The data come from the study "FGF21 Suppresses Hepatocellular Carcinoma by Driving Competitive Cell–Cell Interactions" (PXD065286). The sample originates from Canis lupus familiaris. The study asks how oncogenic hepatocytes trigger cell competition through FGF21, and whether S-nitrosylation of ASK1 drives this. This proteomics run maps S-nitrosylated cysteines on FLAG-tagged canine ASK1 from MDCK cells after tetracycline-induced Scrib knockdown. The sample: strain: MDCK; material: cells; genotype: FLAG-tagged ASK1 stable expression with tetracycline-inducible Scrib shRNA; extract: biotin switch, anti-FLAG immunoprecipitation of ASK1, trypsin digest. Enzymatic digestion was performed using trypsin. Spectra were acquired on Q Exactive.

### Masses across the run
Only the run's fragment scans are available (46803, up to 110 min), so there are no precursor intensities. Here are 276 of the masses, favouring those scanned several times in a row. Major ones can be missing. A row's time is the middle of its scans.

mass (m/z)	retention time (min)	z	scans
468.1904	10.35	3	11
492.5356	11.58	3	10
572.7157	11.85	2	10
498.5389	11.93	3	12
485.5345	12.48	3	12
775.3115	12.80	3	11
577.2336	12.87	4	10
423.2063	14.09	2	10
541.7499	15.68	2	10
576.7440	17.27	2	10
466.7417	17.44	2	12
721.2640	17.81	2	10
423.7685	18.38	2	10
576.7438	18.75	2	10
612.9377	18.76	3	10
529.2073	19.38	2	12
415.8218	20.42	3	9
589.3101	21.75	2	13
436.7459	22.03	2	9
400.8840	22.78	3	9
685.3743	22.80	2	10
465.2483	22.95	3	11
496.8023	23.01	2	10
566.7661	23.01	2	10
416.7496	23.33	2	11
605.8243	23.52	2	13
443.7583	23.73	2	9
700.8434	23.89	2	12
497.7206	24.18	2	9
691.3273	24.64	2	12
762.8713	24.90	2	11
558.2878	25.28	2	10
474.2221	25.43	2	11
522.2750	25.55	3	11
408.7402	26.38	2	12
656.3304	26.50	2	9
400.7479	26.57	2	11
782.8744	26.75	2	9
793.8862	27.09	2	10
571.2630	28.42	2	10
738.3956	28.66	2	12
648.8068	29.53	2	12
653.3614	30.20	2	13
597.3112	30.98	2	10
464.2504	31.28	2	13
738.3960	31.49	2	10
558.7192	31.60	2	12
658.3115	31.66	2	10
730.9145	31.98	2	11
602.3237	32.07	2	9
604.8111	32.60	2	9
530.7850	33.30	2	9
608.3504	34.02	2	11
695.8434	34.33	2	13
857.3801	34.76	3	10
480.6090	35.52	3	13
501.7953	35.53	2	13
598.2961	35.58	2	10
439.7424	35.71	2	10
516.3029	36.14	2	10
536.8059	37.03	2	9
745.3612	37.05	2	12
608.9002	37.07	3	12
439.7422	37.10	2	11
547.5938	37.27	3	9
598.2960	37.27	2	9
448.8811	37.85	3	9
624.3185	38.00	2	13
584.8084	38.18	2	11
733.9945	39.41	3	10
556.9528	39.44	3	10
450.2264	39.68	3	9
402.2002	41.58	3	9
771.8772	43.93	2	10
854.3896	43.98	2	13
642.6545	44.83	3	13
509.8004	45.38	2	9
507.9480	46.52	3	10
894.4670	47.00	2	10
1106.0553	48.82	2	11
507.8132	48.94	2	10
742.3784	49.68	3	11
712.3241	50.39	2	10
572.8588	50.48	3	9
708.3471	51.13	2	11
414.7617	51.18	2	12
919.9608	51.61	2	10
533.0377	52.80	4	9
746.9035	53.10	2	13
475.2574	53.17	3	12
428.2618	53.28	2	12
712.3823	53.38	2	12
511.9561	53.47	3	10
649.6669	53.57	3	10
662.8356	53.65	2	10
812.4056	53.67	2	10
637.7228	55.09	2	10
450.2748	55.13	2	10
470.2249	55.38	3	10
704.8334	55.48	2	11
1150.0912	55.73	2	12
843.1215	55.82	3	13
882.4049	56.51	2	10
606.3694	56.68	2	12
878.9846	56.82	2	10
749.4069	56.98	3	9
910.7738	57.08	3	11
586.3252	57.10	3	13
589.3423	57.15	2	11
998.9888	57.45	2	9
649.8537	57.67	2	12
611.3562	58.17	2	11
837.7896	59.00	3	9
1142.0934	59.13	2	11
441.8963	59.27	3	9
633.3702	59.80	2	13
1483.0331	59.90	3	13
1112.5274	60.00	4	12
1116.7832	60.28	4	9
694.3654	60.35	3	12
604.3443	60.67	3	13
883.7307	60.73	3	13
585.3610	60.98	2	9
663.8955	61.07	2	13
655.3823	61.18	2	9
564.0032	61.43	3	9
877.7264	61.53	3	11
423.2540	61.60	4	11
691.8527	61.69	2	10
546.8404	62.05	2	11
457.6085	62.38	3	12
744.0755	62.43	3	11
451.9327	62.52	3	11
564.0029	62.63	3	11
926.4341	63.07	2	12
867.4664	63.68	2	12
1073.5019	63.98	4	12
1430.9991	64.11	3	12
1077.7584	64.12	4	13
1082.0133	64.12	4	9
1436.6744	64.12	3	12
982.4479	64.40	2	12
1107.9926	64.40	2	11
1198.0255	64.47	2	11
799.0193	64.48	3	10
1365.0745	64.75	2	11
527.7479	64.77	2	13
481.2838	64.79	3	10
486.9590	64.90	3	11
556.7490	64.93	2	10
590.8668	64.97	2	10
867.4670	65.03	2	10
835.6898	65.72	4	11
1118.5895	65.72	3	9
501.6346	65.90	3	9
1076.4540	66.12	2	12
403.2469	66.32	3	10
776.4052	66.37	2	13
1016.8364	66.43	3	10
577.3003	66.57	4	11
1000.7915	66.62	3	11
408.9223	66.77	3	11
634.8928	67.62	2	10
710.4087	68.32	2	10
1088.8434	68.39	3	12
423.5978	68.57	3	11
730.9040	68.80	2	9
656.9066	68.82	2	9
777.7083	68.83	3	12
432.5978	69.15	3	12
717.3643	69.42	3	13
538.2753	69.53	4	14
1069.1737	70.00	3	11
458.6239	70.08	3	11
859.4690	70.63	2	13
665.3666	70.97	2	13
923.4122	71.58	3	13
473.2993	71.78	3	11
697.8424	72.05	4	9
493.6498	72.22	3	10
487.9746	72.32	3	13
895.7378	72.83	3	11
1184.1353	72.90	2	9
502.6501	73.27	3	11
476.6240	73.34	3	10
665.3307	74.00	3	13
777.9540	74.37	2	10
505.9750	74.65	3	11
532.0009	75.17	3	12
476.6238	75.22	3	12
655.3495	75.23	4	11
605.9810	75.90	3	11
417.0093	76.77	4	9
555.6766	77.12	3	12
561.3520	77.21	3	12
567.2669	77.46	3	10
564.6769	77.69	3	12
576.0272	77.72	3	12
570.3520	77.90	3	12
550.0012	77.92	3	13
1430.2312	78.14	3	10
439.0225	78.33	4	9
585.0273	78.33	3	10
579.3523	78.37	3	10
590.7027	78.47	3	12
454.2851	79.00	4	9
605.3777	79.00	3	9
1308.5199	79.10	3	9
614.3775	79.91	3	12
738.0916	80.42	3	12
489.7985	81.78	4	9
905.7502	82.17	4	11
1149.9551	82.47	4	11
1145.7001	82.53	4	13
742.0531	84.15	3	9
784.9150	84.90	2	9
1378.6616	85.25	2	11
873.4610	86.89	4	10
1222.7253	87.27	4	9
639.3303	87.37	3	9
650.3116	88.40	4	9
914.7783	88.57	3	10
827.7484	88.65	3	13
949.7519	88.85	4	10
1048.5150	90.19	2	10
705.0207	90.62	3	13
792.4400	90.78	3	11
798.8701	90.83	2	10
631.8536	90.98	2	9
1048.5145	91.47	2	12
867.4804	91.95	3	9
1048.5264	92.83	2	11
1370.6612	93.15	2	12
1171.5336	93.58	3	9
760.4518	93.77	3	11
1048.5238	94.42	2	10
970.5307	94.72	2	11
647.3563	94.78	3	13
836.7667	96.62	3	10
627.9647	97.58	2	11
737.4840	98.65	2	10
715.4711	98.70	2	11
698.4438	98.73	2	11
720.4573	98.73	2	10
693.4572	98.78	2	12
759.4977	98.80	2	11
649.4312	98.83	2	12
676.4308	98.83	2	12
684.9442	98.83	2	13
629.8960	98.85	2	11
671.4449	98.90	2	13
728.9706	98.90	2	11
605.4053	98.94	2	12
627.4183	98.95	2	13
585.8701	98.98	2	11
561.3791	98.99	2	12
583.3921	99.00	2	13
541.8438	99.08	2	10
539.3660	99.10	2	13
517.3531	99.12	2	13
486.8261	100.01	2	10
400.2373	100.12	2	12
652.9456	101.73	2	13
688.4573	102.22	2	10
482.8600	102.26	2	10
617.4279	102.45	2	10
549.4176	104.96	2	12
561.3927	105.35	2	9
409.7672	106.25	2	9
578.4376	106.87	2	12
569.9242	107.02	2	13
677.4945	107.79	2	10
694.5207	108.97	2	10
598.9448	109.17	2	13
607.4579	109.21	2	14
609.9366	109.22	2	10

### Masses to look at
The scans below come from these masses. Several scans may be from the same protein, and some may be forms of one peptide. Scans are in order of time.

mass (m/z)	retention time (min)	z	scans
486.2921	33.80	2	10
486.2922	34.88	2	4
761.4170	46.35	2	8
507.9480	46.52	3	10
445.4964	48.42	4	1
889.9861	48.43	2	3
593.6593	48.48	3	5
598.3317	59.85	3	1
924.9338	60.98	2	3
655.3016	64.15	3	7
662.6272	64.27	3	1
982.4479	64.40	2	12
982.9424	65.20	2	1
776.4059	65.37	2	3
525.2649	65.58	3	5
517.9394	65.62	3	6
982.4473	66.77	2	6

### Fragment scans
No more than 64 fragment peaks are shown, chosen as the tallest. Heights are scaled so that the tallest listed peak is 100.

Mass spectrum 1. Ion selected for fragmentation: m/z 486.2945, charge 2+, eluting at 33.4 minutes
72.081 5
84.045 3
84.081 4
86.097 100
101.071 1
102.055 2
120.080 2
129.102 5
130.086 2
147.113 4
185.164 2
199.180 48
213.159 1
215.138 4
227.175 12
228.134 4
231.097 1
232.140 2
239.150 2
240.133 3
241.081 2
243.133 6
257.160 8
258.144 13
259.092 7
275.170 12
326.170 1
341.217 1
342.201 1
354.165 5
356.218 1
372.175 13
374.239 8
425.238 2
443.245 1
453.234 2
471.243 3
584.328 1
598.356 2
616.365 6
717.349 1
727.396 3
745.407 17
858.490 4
Possible peptides:
#1 LLEELVQK: 98%
Protein: mitogen-activated protein kinase kinase kinase (MAP3K5, A0A8C0RVK6)
Labelled peaks:
mz,ion
86.097,imm(L/I)
199.180,a2
745.407,y6
372.175,int. LEE
258.144,y2-NH3
227.175,b2
275.170,y2
257.160,y2-H2O
374.239,y3
259.092,int. EE
243.133,int. LE
616.365,y5
72.081,imm(V)
129.102,y1-H2O
354.165,int. LEE-H2O
147.113,y1
858.490,y7
228.134,int. VQ
84.081,imm(K-NH3)
215.138,int. LE-CO
471.243,int. EELV
727.396,y6-H2O
84.045,imm(E-H2O)
130.086,y1-NH3
241.081,int. EE-H2O
102.055,imm(E)
185.164,int. LV-CO
213.159,int. LV
101.071,imm(Q)
342.201,int. ELV
341.217,int. LVQ
231.097,int. EE-CO
356.218,b3

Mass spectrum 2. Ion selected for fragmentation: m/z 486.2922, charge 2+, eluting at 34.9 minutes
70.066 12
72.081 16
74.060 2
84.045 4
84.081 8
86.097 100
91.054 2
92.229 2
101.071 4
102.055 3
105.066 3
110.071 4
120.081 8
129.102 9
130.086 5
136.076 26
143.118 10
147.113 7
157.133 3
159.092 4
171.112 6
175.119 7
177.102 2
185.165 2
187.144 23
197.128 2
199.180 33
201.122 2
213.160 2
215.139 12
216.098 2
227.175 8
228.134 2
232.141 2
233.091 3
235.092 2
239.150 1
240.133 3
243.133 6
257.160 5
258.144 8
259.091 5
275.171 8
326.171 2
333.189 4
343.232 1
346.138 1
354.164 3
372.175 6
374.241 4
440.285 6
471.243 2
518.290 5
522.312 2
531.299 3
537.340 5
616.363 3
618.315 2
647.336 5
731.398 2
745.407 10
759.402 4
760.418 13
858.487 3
The same precursor as scan 1, but 2 min later. Recurring here: scan 1's b2, y1, y2, y3, y5, y6 and y7.
Possible peptides:
#1 LLEELVQK: 99%
Protein: mitogen-activated protein kinase kinase kinase (MAP3K5, A0A8C0RVK6)
Labelled peaks:
mz,ion
86.097,imm(L/I)
199.180,a2
72.081,imm(V)
215.139,int. LE-CO
745.407,y6
129.102,y1-H2O
275.171,y2
258.144,y2-NH3
227.175,b2
84.081,imm(K-NH3)
147.113,y1
372.175,int. LEE
243.133,int. LE
257.160,y2-H2O
259.091,int. EE
130.086,y1-NH3
84.045,imm(E-H2O)
374.241,y3
101.071,imm(Q)
616.363,y5
858.487,y7
102.055,imm(E)
354.164,int. LEE-H2O
471.243,int. EELV
228.134,int. VQ
213.160,int. LV
185.165,int. LV-CO

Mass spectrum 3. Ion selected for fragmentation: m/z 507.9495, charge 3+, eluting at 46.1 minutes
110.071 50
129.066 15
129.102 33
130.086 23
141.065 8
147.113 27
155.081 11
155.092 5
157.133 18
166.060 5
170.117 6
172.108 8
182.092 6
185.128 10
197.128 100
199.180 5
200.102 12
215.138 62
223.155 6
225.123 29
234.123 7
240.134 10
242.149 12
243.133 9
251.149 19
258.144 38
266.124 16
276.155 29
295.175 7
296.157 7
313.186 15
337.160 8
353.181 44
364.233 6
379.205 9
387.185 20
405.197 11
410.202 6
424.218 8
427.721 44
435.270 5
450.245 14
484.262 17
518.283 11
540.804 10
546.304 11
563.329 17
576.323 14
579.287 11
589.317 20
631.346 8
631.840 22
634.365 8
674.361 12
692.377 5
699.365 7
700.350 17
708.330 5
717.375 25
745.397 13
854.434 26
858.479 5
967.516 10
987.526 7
Possible peptides:
#1 ELQALLHQAIEEK: 99%
Protein: mitogen-activated protein kinase kinase kinase (MAP3K5, A0A8C0RVK6)
Labelled peaks:
mz,ion
215.138,a2
110.071,imm(H)
353.181,b3-H2O
427.721,y7++
258.144,y2-H2O
129.102,y1-H2O
276.155,y2
225.123,b2-H2O
147.113,y1
854.434,y7
717.375,y6
130.086,y1-NH3
631.840,y11-NH3++
589.317,y5
387.185,y3-H2O
251.149,int. LH
157.133,int. AL-CO
700.350,y6-NH3
484.262,y8++
266.124,int. HQ
313.186,int. LQA
576.323,y10++
450.245,int. LHQA
200.102,int. QA
242.149,int. LQ
405.197,y3
518.283,y4
185.128,int. AL
540.804,y9++
967.516,y8
379.205,int. LHQ
243.133,b2
337.160,int. HQA
424.218,b4-H2O
172.108,int. QA-CO
631.346,y11-H2O++
987.526,b9-NH3
699.365,y6-H2O
364.233,int. LLH
223.155,int. LH-CO
435.270,int. ALLH

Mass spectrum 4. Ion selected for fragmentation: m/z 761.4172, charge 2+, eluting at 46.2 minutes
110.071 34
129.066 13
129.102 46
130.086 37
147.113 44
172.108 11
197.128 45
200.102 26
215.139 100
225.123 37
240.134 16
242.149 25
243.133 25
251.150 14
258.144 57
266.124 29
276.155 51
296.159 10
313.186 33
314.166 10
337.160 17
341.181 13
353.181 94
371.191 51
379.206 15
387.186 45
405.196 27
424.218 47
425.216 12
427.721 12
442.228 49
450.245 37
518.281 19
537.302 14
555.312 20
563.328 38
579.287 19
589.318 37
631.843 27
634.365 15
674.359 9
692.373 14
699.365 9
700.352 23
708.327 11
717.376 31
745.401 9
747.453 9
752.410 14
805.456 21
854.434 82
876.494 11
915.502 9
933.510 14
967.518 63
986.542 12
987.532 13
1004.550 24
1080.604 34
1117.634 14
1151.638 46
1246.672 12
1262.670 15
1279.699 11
Same neutral mass as scan 3, in a different charge state and at about the same time. The peaks in common include that scan's y2, y3, y4, y5, y6, y7, y7++ and y8.
Possible peptides:
#1 ELQALLHQAIEEK: 99%
Protein: mitogen-activated protein kinase kinase kinase (MAP3K5, A0A8C0RVK6)
Labelled peaks:
mz,ion
215.139,a2
353.181,b3-H2O
854.434,y7
967.518,y8
258.144,y2-H2O
276.155,y2
371.191,b3
442.228,b4
424.218,b4-H2O
1151.638,y10
129.102,y1-H2O
387.186,y3-H2O
147.113,y1
450.245,int. LHQA
589.318,y5
130.086,y1-NH3
225.123,b2-H2O
110.071,imm(H)
1080.604,y9
313.186,int. LQA
717.376,y6
266.124,int. HQ
405.196,y3
631.843,y11-NH3++
200.102,int. QA
242.149,int. LQ
243.133,b2
1004.550,b9
700.352,y6-NH3
805.456,b7
555.312,b5
518.281,y4
337.160,int. HQA
1262.670,y11-NH3
379.206,int. LHQ
537.302,b5-H2O
251.150,int. LH
752.410,precursor-H2O++
933.510,b8
1117.634,b10
987.532,b9-NH3
986.542,b9-H2O
427.721,y7++
1246.672,b11
172.108,int. QA-CO
1279.699,y11
915.502,b8-H2O
699.365,y6-H2O

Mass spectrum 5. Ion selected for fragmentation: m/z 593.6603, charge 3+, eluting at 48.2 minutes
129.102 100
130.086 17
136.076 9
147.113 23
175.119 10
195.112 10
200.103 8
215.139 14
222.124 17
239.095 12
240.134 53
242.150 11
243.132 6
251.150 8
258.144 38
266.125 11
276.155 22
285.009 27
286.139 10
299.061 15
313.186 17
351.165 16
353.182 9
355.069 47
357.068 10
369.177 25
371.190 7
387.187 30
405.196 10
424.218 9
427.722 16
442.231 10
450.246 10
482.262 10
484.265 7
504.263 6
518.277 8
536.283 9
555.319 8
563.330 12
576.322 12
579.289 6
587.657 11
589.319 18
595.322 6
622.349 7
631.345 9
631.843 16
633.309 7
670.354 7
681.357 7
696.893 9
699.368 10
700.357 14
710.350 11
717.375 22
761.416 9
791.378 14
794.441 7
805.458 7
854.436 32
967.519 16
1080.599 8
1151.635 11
Against scan 3, the neutral mass is about 257.13 Da heavier. Shared peaks include scan 3's y4, y5, y6, y7, y7++, y8, y8++ and y10++.
Possible peptides:
#1 EKELQALLHQAIEEK: 99%
Protein: mitogen-activated protein kinase kinase kinase (MAP3K5, A0A8C0RVK6)
Labelled peaks:
mz,ion
129.102,y1-H2O
240.134,b2-H2O
258.144,b2
854.436,y7
387.187,b3
369.177,b3-H2O
147.113,y1
276.155,y2
717.375,y6
589.319,y5
130.086,y1-NH3
313.186,int. LQA
427.722,y7++
631.843,y11-NH3++
967.519,y8
215.139,int. EL-CO
700.357,y6-NH3
576.322,y10++
587.657,precursor-H2O+++
266.125,int. HQ
242.150,int. LQ
1151.635,y10
699.368,b6
405.196,y3
482.262,b4-H2O
442.231,int. ELQA
450.246,int. LHQA
353.182,int. ELQ-H2O
696.893,y12++
631.345,b11++
761.416,y13++
1080.599,y9
200.103,int. QA
251.150,int. LH
518.277,y4
681.357,b6-H2O
484.265,y8++
371.190,int. ELQ
622.349,b11-H2O++
794.441,b7-H2O
243.132,int. EL

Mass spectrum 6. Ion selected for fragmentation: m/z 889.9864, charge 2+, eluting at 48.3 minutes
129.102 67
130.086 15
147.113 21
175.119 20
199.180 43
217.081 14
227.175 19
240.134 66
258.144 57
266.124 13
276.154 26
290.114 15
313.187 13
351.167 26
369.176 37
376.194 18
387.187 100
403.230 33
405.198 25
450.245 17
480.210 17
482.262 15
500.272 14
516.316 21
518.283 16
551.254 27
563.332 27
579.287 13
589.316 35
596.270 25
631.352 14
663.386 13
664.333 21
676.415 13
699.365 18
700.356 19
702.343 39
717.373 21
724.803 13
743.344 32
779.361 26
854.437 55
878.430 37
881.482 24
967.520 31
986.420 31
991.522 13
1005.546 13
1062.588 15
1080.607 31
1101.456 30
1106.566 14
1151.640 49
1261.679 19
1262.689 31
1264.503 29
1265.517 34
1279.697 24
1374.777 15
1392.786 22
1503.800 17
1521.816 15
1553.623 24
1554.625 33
Same neutral mass as scan 5, at another charge and at about the same time. Shared peaks include that scan's y3, y4, y5, y6, y7, y8, y9 and y10.
Possible peptides:
#1 EKELQALLHQAIEEK: 99%
Protein: mitogen-activated protein kinase kinase kinase (MAP3K5, A0A8C0RVK6)
Labelled peaks:
mz,ion
387.187,b3
129.102,y1-H2O
240.134,b2-H2O
258.144,b2
854.437,y7
1151.640,y10
199.180,int. LL-CO
369.176,b3-H2O
589.316,y5
967.520,y8
1080.607,y9
1262.689,y11-NH3
276.154,y2
405.198,y3
1279.697,y11
881.482,precursor-NH3++
1392.786,y12
147.113,y1
717.373,y6
227.175,int. LL
1261.679,b11
700.356,y6-NH3
699.365,b6
450.245,int. LHQA
1503.800,b13
518.283,y4
1521.816,y13
482.262,b4-H2O
130.086,y1-NH3
1374.777,b12
1062.588,b9
500.272,b4
631.352,b11++
266.124,int. HQ
313.187,int. LQA

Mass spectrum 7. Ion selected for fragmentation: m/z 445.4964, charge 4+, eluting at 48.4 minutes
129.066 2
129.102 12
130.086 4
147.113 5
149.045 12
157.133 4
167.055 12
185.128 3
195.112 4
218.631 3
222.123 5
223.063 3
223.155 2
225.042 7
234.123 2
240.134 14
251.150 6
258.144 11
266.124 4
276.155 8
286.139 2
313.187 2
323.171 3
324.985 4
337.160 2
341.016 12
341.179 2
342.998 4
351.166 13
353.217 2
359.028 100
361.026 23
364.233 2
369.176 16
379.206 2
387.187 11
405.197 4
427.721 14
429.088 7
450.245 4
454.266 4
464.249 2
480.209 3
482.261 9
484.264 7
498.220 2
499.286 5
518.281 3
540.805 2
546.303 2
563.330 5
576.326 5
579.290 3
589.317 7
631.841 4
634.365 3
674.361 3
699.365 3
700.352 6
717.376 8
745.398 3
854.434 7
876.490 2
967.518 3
Same neutral mass as scan 6, at another charge and at about the same time. Recurring here: scan 6's y1, y2, y3, y4, y5, y6, y7 and y8.
Possible peptides:
#1 EKELQALLHQAIEEK: 99%
Protein: mitogen-activated protein kinase kinase kinase (MAP3K5, A0A8C0RVK6)
Labelled peaks:
mz,ion
369.176,b3-H2O
427.721,y7++
240.134,b2-H2O
129.102,y1-H2O
258.144,b2
387.187,b3
482.261,b4-H2O
717.376,y6
276.155,y2
854.434,y7
484.264,y8++
589.317,y5
700.352,y6-NH3
147.113,y1
499.286,int. KELQ
576.326,y10++
130.086,y1-NH3
454.266,b8-H2O++
450.245,int. LHQA
631.841,y11-NH3++
405.197,y3
699.365,b6
518.281,y4
967.518,y8
379.206,int. LHQ
540.805,y9++
337.160,int. HQA
313.187,int. LQA
364.233,int. LLH
341.179,b6-H2O++

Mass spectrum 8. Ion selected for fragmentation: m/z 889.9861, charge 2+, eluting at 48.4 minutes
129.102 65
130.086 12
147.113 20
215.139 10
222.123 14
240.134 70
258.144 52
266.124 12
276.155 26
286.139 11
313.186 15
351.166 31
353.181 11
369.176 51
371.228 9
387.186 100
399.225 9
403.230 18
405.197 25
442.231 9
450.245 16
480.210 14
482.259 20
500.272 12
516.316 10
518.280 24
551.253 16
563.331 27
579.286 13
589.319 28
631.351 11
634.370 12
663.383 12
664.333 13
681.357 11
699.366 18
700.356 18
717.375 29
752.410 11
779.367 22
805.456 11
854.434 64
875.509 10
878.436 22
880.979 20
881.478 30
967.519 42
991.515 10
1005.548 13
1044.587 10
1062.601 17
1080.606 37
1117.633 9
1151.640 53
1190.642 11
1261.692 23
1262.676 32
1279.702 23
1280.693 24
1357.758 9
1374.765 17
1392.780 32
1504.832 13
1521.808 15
The same precursor as scan 6 and at about the same time. Shared peaks include scan 6's y6, y7, y8, y9, y10, y11, y12 and y13.
Possible peptides:
#1 EKELQALLHQAIEEK: 99%
Protein: mitogen-activated protein kinase kinase kinase (MAP3K5, A0A8C0RVK6)
Labelled peaks:
mz,ion
387.186,b3
240.134,b2-H2O
129.102,y1-H2O
854.434,y7
1151.640,y10
258.144,b2
369.176,b3-H2O
967.519,y8
1080.606,y9
1262.676,y11-NH3
1392.780,y12
881.478,precursor-NH3++
717.375,y6
589.319,y5
276.155,y2
405.197,y3
518.280,y4
1261.692,b11
1279.702,y11
147.113,y1
482.259,b4-H2O
880.979,precursor-H2O++
700.356,y6-NH3
699.366,b6
1062.601,b9
1374.765,b12
450.245,int. LHQA
313.186,int. LQA
1521.808,y13
130.086,y1-NH3
500.272,b4
266.124,int. HQ
631.351,b11++
1190.642,b10
752.410,b13++
681.357,b6-H2O
1044.587,b9-H2O
371.228,int. KEL
442.231,int. ELQA
1357.758,b12-NH3

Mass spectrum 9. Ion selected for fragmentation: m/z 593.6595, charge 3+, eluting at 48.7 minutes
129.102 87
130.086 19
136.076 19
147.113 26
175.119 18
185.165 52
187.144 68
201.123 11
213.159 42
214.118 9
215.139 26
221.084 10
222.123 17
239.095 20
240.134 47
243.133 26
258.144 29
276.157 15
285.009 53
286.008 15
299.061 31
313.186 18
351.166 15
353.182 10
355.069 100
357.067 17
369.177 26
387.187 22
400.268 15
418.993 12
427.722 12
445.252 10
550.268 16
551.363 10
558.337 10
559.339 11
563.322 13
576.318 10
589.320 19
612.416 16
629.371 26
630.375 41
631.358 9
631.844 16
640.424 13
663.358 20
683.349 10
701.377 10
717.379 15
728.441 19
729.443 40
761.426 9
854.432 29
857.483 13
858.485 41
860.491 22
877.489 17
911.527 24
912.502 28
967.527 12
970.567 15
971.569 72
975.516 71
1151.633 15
The same neutral mass as scan 7, at another charge and at about the same time. Recurring here: that scan's y1, y2, y5, y6, y7, y7++, y8 and y10++.
Possible peptides:
#1 EKELQALLHQAIEEK: 99%
Protein: mitogen-activated protein kinase kinase kinase (MAP3K5, A0A8C0RVK6)
Labelled peaks:
mz,ion
129.102,y1-H2O
240.134,b2-H2O
854.432,y7
258.144,b2
369.177,b3-H2O
147.113,y1
387.187,b3
130.086,y1-NH3
589.320,y5
313.186,int. LQA
631.844,y11-NH3++
1151.633,y10
276.157,y2
717.379,y6
967.527,y8
427.722,y7++
576.318,y10++
761.426,y13++
631.358,b11++

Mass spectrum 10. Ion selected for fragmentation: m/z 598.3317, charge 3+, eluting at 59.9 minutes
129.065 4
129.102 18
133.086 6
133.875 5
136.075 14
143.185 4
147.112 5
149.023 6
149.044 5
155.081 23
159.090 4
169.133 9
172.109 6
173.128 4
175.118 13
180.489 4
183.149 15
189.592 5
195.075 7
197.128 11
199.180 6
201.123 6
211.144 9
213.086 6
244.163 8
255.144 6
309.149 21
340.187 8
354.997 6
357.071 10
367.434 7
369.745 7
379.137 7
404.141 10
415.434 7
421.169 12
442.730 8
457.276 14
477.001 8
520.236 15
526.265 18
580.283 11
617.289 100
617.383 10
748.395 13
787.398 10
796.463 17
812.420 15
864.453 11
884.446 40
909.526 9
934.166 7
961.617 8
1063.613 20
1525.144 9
Possible peptides:
#1 LKSQPIEIPGLPVC[+45.9877]PR: 90%
Protein: mitogen-activated protein kinase kinase kinase (MAP3K5, A0A8C0RVK6)
Labelled peaks:
mz,ion
617.289,y5
884.446,y8
155.081,int. PG
309.149,y5++
1063.613,b10
796.463,b7
520.236,y4
183.149,int. PI-CO
457.276,b4
175.118,y1
421.169,y3
197.128,int. PV
787.398,y7
404.141,y3-NH3
211.144,int. PI
909.526,b8
169.133,int. PV-CO
340.187,int. PIE
442.730,y8++
255.144,y2-NH3

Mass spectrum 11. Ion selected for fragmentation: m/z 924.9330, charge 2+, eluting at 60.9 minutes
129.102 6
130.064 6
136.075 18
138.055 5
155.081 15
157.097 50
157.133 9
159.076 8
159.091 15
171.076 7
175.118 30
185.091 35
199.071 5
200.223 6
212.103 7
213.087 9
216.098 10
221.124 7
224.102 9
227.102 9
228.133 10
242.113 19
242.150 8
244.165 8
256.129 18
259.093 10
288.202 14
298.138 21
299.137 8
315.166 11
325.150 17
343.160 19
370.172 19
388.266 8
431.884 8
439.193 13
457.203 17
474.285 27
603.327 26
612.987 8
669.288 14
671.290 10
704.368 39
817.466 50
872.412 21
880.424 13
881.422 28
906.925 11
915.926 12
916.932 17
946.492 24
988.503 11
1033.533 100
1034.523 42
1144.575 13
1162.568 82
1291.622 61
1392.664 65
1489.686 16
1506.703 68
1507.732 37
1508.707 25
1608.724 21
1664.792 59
Possible peptides:
#1 SPGTNTEESELTEWLR: 99%
Protein: mitogen-activated protein kinase kinase kinase (MAP3K5, A0A8C0RVK6)
Labelled peaks:
mz,ion
1033.533,y8
1162.568,y9
1506.703,y12
1392.664,y11
1291.622,y10
1664.792,y14
817.466,y6
157.097,a2
704.368,y5
185.091,b2
175.118,y1
881.422,y15++
474.285,y3
603.327,y4
946.492,y7
872.412,y15-H2O++
242.113,b3
343.160,b4
370.172,int. PGTN
256.129,int. PGT
457.203,b5
325.150,b4-H2O
1489.686,y12-NH3
159.091,imm(W)
155.081,int. PG
288.202,y2
669.288,b7-H2O
1144.575,y9-H2O
439.193,b5-H2O
915.926,precursor-H2O++
315.166,a4
216.098,int. TN
259.093,int. EE
224.102,b3-H2O
159.076,int. GT

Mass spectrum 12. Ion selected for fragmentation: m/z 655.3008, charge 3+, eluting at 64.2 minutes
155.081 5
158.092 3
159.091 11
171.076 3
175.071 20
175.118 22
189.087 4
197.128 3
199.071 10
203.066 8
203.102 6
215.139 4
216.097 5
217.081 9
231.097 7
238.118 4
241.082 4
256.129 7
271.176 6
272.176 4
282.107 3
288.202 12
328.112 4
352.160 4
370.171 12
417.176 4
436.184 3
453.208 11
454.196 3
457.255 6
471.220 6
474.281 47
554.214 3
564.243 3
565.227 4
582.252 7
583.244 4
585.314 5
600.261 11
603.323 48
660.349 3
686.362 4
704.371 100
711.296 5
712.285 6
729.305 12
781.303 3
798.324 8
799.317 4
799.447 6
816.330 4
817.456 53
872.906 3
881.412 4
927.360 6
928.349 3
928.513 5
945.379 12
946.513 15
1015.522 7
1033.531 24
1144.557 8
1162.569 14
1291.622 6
Relative to scan 11, the neutral mass is about 115.03 Da heavier. Recurring here: scan 11's y3, y4, y5, y6, y8, y9, y10 and y15++.
Possible peptides:
#1 DSPGTNTEESELTEWLR: 99%
Protein: mitogen-activated protein kinase kinase kinase (MAP3K5, A0A8C0RVK6)
Labelled peaks:
mz,ion
704.371,y5
817.456,y6
603.323,y4
474.281,y3
1033.531,y8
175.118,y1
175.071,a2
1162.569,y9
370.171,int. PGTN
288.202,y2
600.261,int. PGTNTE
159.091,imm(W)
199.071,int. ES-H2O
217.081,int. ES
203.066,b2
1144.557,y9-H2O
1015.522,y8-H2O
231.097,int. TE
256.129,int. PGT
457.255,y3-NH3
471.220,int. PGTNT
271.176,y2-NH3
799.447,y6-H2O
1291.622,y10
203.102,int. TE-CO
155.081,int. PG
585.314,y4-H2O
216.097,int. TN
417.176,int. TEW
189.087,int. ES-CO
881.412,y15++
215.139,int. LT
238.118,int. PGT-H2O
686.362,y5-H2O
282.107,b3-H2O
158.092,y1-NH3
197.128,int. LT-H2O
554.214,b6-H2O
872.906,y15-NH3++

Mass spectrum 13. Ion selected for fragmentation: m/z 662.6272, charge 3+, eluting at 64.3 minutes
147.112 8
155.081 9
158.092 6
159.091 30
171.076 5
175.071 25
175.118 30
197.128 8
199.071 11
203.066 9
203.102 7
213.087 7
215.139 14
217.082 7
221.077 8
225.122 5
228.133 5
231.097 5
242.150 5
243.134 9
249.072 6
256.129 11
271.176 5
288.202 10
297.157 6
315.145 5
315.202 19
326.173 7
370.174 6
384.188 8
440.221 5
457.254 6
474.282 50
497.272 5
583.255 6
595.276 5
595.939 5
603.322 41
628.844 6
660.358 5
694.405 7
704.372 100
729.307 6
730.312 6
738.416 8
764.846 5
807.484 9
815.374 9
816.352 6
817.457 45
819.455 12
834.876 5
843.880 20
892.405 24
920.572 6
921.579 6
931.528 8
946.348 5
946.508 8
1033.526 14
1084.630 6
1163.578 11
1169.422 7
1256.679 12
Compared with scan 12, the neutral mass is about 21.98 Da heavier. Recurring here: that scan's b2, y1, y2, y3, y4, y5, y6 and y8. Shifted by that mass, divided by the ion's charge: scan 12's y15++ to 892.405.
Possible peptides:
#1 DSPGTNTEESELTEWLR with a sodium ion in place of a proton (+21.982 Da) (unlocalised): 90%
Protein: mitogen-activated protein kinase kinase kinase (MAP3K5, A0A8C0RVK6)
Labelled peaks:
mz,ion
704.372,y5
474.282,y3
817.457,y6
603.322,y4
175.118,y1
159.091,imm(W)
175.071,a2
892.405,y15++
843.880,y14++
215.139,int. LT
1033.526,y8
199.071,int. ES-H2O
256.129,int. PGT
288.202,y2
243.134,int. EL
815.374,y13++
155.081,int. PG
203.066,b2
197.128,int. LT-H2O
213.087,int. TE-H2O
217.082,int. ES
1169.422,b11
203.102,int. TE-CO
370.174,int. PGTN
457.254,y3-NH3
158.092,y1-NH3
225.122,int. EL-H2O
231.097,int. TE
764.846,y12++
271.176,y2-NH3
834.876,y14-H2O++
595.276,y15+++

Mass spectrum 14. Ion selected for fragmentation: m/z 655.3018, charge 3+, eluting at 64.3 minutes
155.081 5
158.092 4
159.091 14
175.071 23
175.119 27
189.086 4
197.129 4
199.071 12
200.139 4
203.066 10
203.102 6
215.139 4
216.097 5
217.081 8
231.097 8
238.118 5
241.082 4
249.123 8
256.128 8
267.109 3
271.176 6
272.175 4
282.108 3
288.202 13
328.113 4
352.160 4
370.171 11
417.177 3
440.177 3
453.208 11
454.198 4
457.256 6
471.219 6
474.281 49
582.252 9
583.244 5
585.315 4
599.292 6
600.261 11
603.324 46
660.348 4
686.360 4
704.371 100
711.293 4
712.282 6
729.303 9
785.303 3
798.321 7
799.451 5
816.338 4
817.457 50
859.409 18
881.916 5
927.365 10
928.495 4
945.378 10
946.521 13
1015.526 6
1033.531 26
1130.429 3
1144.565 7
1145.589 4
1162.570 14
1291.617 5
The same precursor as scan 12 and at about the same time. Recurring here: that scan's y2, y3, y4, y5, y6, y8, y9 and y10.
Possible peptides:
#1 DSPGTNTEESELTEWLR: 99%
Protein: mitogen-activated protein kinase kinase kinase (MAP3K5, A0A8C0RVK6)
Labelled peaks:
mz,ion
704.371,y5
817.457,y6
474.281,y3
603.324,y4
175.119,y1
1033.531,y8
175.071,a2
1162.570,y9
159.091,imm(W)
288.202,y2
199.071,int. ES-H2O
600.261,int. PGTNTE
370.171,int. PGTN
203.066,b2
231.097,int. TE
217.081,int. ES
256.128,int. PGT
1144.565,y9-H2O
457.256,y3-NH3
471.219,int. PGTNT
271.176,y2-NH3
1015.526,y8-H2O
203.102,int. TE-CO
155.081,int. PG
216.097,int. TN
238.118,int. PGT-H2O
799.451,y6-H2O
1291.617,y10
215.139,int. LT
197.129,int. LT-H2O
928.495,y7-H2O
189.086,int. ES-CO
686.360,y5-H2O
585.315,y4-H2O
158.092,y1-NH3
440.177,b5-H2O
417.177,int. TEW
282.108,b3-H2O

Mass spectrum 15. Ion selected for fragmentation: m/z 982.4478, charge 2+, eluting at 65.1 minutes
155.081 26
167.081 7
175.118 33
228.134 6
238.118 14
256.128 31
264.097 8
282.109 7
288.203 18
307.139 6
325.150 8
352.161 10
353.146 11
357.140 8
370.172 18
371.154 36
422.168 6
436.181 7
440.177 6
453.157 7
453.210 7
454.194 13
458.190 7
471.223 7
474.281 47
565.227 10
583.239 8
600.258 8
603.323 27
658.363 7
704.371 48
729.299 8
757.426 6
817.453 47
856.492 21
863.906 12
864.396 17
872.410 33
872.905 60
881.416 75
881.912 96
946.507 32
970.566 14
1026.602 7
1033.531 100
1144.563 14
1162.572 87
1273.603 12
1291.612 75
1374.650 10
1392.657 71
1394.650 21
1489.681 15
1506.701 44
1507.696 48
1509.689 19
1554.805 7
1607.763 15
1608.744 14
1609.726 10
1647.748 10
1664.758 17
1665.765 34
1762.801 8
The same neutral mass as scan 12, at another charge. Shared peaks include scan 12's y3, y4, y5, y6, y8, y9, y10 and y15++.
Possible peptides:
#1 DSPGTNTEESELTEWLR: 99%
Protein: mitogen-activated protein kinase kinase kinase (MAP3K5, A0A8C0RVK6)
Labelled peaks:
mz,ion
1033.531,y8
881.912,y15++ iso1
1162.572,y9
881.416,y15++
1291.612,y10
1392.657,y11
872.905,y15-NH3++
704.371,y5
1507.696,y12 iso1
817.453,y6
474.281,y3
1506.701,y12
175.118,y1
872.410,y15-H2O++
946.507,y7
256.128,int. PGT
603.323,y4
155.081,int. PG
288.203,y2
370.172,int. PGTN
1664.758,y14
1489.681,y12-NH3
1607.763,y13
238.118,int. PGT-H2O
1144.563,y9-H2O
1273.603,y10-H2O
1647.748,y14-NH3
1374.650,y11-H2O
357.140,b4
600.258,int. PGTNTE
458.190,b5
282.109,b3-H2O
440.177,b5-H2O

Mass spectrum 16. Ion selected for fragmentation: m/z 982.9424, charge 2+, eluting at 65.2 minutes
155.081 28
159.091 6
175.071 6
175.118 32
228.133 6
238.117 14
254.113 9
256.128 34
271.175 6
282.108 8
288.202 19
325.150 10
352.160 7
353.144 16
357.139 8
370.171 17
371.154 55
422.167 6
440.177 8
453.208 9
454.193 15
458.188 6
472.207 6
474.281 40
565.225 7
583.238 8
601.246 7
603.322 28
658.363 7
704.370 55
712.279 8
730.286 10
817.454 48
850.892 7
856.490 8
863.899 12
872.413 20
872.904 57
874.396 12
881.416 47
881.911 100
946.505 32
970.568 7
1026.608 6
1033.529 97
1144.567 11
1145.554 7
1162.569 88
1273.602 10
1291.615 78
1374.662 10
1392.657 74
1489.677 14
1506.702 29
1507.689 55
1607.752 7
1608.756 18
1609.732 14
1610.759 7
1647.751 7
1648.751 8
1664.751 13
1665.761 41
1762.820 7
Against scan 14, this peptide measures about 0.99 Da heavier. The peaks in common include that scan's y2, y3, y4, y5, y6, y8, y9 and y10.
Possible peptides:
#1 DSPGTN[+0.9840]TEESELTEWLR: 75%
#2 DSPGTNTEESELTEWLR isolated at M+1: 25%
Protein: mitogen-activated protein kinase kinase kinase (MAP3K5, A0A8C0RVK6)
Labelled peaks for the leading candidate:
mz,ion
881.911,y15++
1033.529,y8
1162.569,y9
1291.615,y10
1392.657,y11
872.904,y15-H2O++
1507.689,y12
371.154,int. PGTN[+0.9840]
704.370,y5
817.454,y6
1665.761,y14
474.281,y3
256.128,int. PGT
175.118,y1
946.505,y7
155.081,int. PG
603.322,y4
288.202,y2
1489.677,y12-H2O
238.117,int. PGT-H2O
1144.567,y9-H2O
1273.602,y10-H2O
1374.662,y11-H2O
1648.751,y14-H2O iso1
357.139,b4
440.177,b5-H2O
282.108,b3-H2O
601.246,int. PGTN[+0.9840]TE
1647.751,y14-H2O
1145.554,y9-NH3
1762.820,y15
271.175,y2-NH3
175.071,a2
458.188,b5
159.091,imm(W)

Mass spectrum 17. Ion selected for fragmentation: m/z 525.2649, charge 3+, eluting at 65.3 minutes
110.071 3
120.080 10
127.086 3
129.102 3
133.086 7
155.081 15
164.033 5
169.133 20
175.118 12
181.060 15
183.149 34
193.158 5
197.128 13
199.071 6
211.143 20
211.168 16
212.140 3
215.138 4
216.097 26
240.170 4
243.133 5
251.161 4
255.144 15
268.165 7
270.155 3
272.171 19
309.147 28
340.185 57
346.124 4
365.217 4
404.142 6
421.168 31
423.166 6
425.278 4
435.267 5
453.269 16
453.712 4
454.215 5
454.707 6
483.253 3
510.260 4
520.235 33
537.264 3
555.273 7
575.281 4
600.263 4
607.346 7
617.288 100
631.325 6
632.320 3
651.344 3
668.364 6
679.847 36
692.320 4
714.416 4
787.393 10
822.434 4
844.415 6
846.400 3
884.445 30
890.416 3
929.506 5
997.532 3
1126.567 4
Possible peptides: unidentified

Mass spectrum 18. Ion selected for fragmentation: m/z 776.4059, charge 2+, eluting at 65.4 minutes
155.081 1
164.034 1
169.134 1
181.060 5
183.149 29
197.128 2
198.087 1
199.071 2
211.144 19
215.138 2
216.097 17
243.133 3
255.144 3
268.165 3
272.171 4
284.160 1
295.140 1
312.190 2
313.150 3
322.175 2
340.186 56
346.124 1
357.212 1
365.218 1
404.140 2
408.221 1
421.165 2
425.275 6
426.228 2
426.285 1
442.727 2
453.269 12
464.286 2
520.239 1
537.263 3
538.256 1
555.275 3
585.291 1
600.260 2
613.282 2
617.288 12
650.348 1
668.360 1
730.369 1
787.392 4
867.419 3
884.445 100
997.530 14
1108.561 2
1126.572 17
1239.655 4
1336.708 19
Relative to scan 10, the neutral mass is about 241.18 Da lighter. The peaks in common include that scan's y3, y4, y5, y7, y8 and y8++. Shifted by that mass: that scan's b4 to 216.097 (b2 here), b7 to 555.275 (b5 here), b8 to 668.360 (b6 here).
Possible peptides:
#1 SQPIEIPGLPVC[+45.9877]PR: 90%
Protein: mitogen-activated protein kinase kinase kinase (MAP3K5, A0A8C0RVK6)
Labelled peaks:
mz,ion
884.445,y8
340.186,int. PIE
183.149,int. PI-CO
211.144,int. PI
1336.708,y12
1126.572,y10
216.097,b2
997.530,y9
617.288,y5
453.269,int. PIEI
787.392,y7
1239.655,y11
272.171,y2
243.133,int. IE
555.275,b5
313.150,b3
255.144,y2-NH3
268.165,int. IPG
867.419,y8-NH3
537.263,b5-H2O
600.260,y5-NH3
404.140,y3-NH3
197.128,int. PV
613.282,int. PGLPVC[+45.9877]
442.727,y8++
421.165,y3
199.071,b2-NH3
464.286,int. PGLPV
215.138,int. IE-CO
322.175,int. PIE-H2O
1108.561,y10-H2O
155.081,int. PG
346.124,int. PVC[+45.9877]
408.221,b4-H2O
730.369,y6
520.239,y4
198.087,b2-H2O
295.140,b3-H2O
365.218,int. PGLP
650.348,b6-H2O
668.360,b6
169.134,int. PV-CO

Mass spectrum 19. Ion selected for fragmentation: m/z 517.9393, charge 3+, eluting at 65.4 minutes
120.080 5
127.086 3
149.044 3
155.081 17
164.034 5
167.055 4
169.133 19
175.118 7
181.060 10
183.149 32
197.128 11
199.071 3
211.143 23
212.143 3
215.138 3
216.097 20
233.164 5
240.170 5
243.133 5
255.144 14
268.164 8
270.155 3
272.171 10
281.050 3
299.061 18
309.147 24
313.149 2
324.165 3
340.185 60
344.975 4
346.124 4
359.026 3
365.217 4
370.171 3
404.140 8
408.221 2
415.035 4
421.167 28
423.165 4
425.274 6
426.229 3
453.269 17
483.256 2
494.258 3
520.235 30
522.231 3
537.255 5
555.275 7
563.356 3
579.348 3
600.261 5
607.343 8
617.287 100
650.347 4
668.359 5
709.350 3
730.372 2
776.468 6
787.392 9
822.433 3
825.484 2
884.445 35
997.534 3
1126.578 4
The same neutral mass as scan 18, in a different charge state and at about the same time. Recurring here: that scan's y3, y4, y5, y6, y7, y8, y9 and y10.
Possible peptides:
#1 SQPIEIPGLPVC[+45.9877]PR: 90%
Protein: mitogen-activated protein kinase kinase kinase (MAP3K5, A0A8C0RVK6)
Labelled peaks:
mz,ion
617.287,y5
340.185,int. PIE
884.445,y8
183.149,int. PI-CO
520.235,y4
421.167,y3
309.147,y5++
211.143,int. PI
216.097,b2
169.133,int. PV-CO
155.081,int. PG
453.269,int. PIEI
255.144,y2-NH3
197.128,int. PV
272.171,y2
787.392,y7
404.140,y3-NH3
607.343,int. PIEIPG
268.164,int. IPG
175.118,y1
555.275,b5
243.133,int. IE
668.359,b6
600.261,y5-NH3
346.124,int. PVC[+45.9877]
1126.578,y10
365.217,int. PGLP
650.347,b6-H2O
822.433,b8
127.086,int. PG-CO
426.229,b4
215.138,int. IE-CO
199.071,b2-NH3
997.534,y9
313.149,b3
730.372,y6
408.221,b4-H2O

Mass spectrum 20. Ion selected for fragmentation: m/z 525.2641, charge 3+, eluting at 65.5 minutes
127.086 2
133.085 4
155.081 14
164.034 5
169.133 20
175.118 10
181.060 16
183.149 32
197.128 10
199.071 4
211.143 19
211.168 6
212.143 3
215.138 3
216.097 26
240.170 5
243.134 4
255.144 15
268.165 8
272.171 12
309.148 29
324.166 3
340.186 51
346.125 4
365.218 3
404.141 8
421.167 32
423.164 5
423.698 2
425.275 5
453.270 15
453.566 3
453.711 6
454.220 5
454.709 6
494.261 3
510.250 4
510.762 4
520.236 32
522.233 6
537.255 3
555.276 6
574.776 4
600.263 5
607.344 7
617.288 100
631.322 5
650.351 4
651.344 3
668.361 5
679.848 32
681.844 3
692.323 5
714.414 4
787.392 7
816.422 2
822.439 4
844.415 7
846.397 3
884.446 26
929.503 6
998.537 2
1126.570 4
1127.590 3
Possible peptides: unidentified

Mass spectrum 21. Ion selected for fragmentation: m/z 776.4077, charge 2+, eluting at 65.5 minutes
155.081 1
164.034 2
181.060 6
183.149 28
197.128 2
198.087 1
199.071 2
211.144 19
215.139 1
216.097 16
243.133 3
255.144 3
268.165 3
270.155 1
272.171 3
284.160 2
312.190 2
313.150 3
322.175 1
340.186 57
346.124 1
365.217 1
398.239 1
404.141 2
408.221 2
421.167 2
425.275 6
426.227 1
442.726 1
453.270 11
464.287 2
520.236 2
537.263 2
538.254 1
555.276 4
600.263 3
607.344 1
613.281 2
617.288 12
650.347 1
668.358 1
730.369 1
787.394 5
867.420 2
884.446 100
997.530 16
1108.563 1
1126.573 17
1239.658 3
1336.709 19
Same precursor as scan 18 and at about the same time. The peaks in common include that scan's y6, y7, y8, y8++, y9, y10, y11 and y12.
Possible peptides:
#1 SQPIEIPGLPVC[+45.9877]PR: 90%
Protein: mitogen-activated protein kinase kinase kinase (MAP3K5, A0A8C0RVK6)
Labelled peaks:
mz,ion
884.446,y8
340.186,int. PIE
183.149,int. PI-CO
1336.709,y12
211.144,int. PI
1126.573,y10
997.530,y9
216.097,b2
617.288,y5
453.270,int. PIEI
787.394,y7
555.276,b5
1239.658,y11
272.171,y2
313.150,b3
268.165,int. IPG
243.133,int. IE
600.263,y5-NH3
255.144,y2-NH3
537.263,b5-H2O
867.420,y8-NH3
197.128,int. PV
404.141,y3-NH3
613.281,int. PGLPVC[+45.9877]
199.071,b2-NH3
421.167,y3
464.287,int. PGLPV
520.236,y4
408.221,b4-H2O
155.081,int. PG
442.726,y8++
538.254,b5-NH3
1108.563,y10-H2O
365.217,int. PGLP
215.139,int. IE-CO
668.358,b6
730.369,y6
198.087,b2-H2O
346.124,int. PVC[+45.9877]
607.344,int. PIEIPG
650.347,b6-H2O
322.175,int. PIE-H2O

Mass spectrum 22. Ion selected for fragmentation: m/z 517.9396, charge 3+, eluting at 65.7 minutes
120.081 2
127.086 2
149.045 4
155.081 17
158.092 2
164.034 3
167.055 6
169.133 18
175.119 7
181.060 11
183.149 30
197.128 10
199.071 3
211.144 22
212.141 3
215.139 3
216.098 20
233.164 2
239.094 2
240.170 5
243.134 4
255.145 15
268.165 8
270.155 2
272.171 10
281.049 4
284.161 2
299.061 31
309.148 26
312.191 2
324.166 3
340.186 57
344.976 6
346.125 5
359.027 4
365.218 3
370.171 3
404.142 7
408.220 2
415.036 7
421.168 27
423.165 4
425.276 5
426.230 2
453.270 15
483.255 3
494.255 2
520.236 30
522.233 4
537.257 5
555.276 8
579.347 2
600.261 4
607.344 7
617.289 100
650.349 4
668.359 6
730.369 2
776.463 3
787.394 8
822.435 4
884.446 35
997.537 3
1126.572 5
Same neutral mass as scan 18, at another charge and at about the same time. Shared peaks include that scan's y3, y4, y5, y6, y7, y8, y9 and y10.
Possible peptides:
#1 SQPIEIPGLPVC[+45.9877]PR: 90%
Protein: mitogen-activated protein kinase kinase kinase (MAP3K5, A0A8C0RVK6)
Labelled peaks:
mz,ion
617.289,y5
340.186,int. PIE
884.446,y8
183.149,int. PI-CO
520.236,y4
421.168,y3
309.148,y5++
211.144,int. PI
216.098,b2
169.133,int. PV-CO
155.081,int. PG
453.270,int. PIEI
255.145,y2-NH3
272.171,y2
197.128,int. PV
787.394,y7
268.165,int. IPG
555.276,b5
607.344,int. PIEIPG
404.142,y3-NH3
175.119,y1
668.359,b6
346.125,int. PVC[+45.9877]
1126.572,y10
243.134,int. IE
822.435,b8
600.261,y5-NH3
650.349,b6-H2O
365.218,int. PGLP
199.071,b2-NH3
215.139,int. IE-CO
997.537,y9
127.086,int. PG-CO
426.230,b4
408.220,b4-H2O
158.092,y1-NH3
730.369,y6

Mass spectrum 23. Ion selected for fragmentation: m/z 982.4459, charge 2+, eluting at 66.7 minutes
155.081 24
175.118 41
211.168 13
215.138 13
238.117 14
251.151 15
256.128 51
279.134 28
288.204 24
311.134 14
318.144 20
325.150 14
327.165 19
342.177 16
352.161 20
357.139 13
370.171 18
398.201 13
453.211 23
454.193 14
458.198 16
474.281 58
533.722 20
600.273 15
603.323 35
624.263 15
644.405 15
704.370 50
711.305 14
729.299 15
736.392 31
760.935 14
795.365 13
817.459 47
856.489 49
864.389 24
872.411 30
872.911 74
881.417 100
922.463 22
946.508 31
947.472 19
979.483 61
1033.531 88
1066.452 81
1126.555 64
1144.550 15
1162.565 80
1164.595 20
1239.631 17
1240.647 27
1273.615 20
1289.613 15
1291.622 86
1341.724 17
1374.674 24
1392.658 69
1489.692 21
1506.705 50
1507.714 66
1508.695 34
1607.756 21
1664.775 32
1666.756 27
The same neutral mass as scan 12, at another charge, but 3 min later. Shared peaks include that scan's y3, y4, y5, y6, y8, y9, y10 and y15++.
Possible peptides:
#1 DSPGTNTEESELTEWLR: 99%
Protein: mitogen-activated protein kinase kinase kinase (MAP3K5, A0A8C0RVK6)
Labelled peaks:
mz,ion
881.417,y15++
1033.531,y8
1291.622,y10
1162.565,y9
872.911,y15-NH3++
1392.658,y11
1507.714,y12 iso1
474.281,y3
256.128,int. PGT
704.370,y5
1506.705,y12
817.459,y6
175.118,y1
603.323,y4
1664.775,y14
946.508,y7
872.411,y15-H2O++
288.204,y2
155.081,int. PG
1374.674,y11-H2O
1489.692,y12-NH3
1607.756,y13
1273.615,y10-H2O
370.171,int. PGTN
1144.550,y9-H2O
238.117,int. PGT-H2O
215.138,int. LT
357.139,b4
795.365,y13-H2O++

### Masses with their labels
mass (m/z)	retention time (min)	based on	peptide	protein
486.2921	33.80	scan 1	LLEELVQK	MAP3K5
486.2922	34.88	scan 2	LLEELVQK	MAP3K5
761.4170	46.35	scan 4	ELQALLHQAIEEK	MAP3K5
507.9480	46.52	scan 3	ELQALLHQAIEEK	MAP3K5
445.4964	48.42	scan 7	EKELQALLHQAIEEK	MAP3K5
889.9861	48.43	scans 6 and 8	EKELQALLHQAIEEK	MAP3K5
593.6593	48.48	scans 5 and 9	EKELQALLHQAIEEK	MAP3K5
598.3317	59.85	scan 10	LKSQPIEIPGLPVC[+45.9877]PR	MAP3K5
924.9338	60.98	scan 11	SPGTNTEESELTEWLR	MAP3K5
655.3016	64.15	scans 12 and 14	DSPGTNTEESELTEWLR	MAP3K5
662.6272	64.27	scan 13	DSPGTNTEESELTEWLR plus a sodium ion in place of a proton (+21.982 Da), site not determined	MAP3K5
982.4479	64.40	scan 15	DSPGTNTEESELTEWLR	MAP3K5
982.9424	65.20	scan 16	DSPGTN[+0.9840]TEESELTEWLR (uncertain)	MAP3K5
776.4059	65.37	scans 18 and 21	SQPIEIPGLPVC[+45.9877]PR	MAP3K5
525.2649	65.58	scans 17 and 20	unknown	-
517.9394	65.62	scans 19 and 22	SQPIEIPGLPVC[+45.9877]PR	MAP3K5
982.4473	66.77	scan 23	DSPGTNTEESELTEWLR	MAP3K5

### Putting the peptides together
- Scans 1, 2, 3, 4, 5, 6, 7, 8, 9, 10, 11, 12, 13, 14, 15, 16, 18, 19, 21, 22 and 23: 7 peptides of mitogen-activated protein kinase kinase kinase (MAP3K5, A0A8C0RVK6). These scans cover residues 1247-1269 and 1278-1310 of its 1366 residues.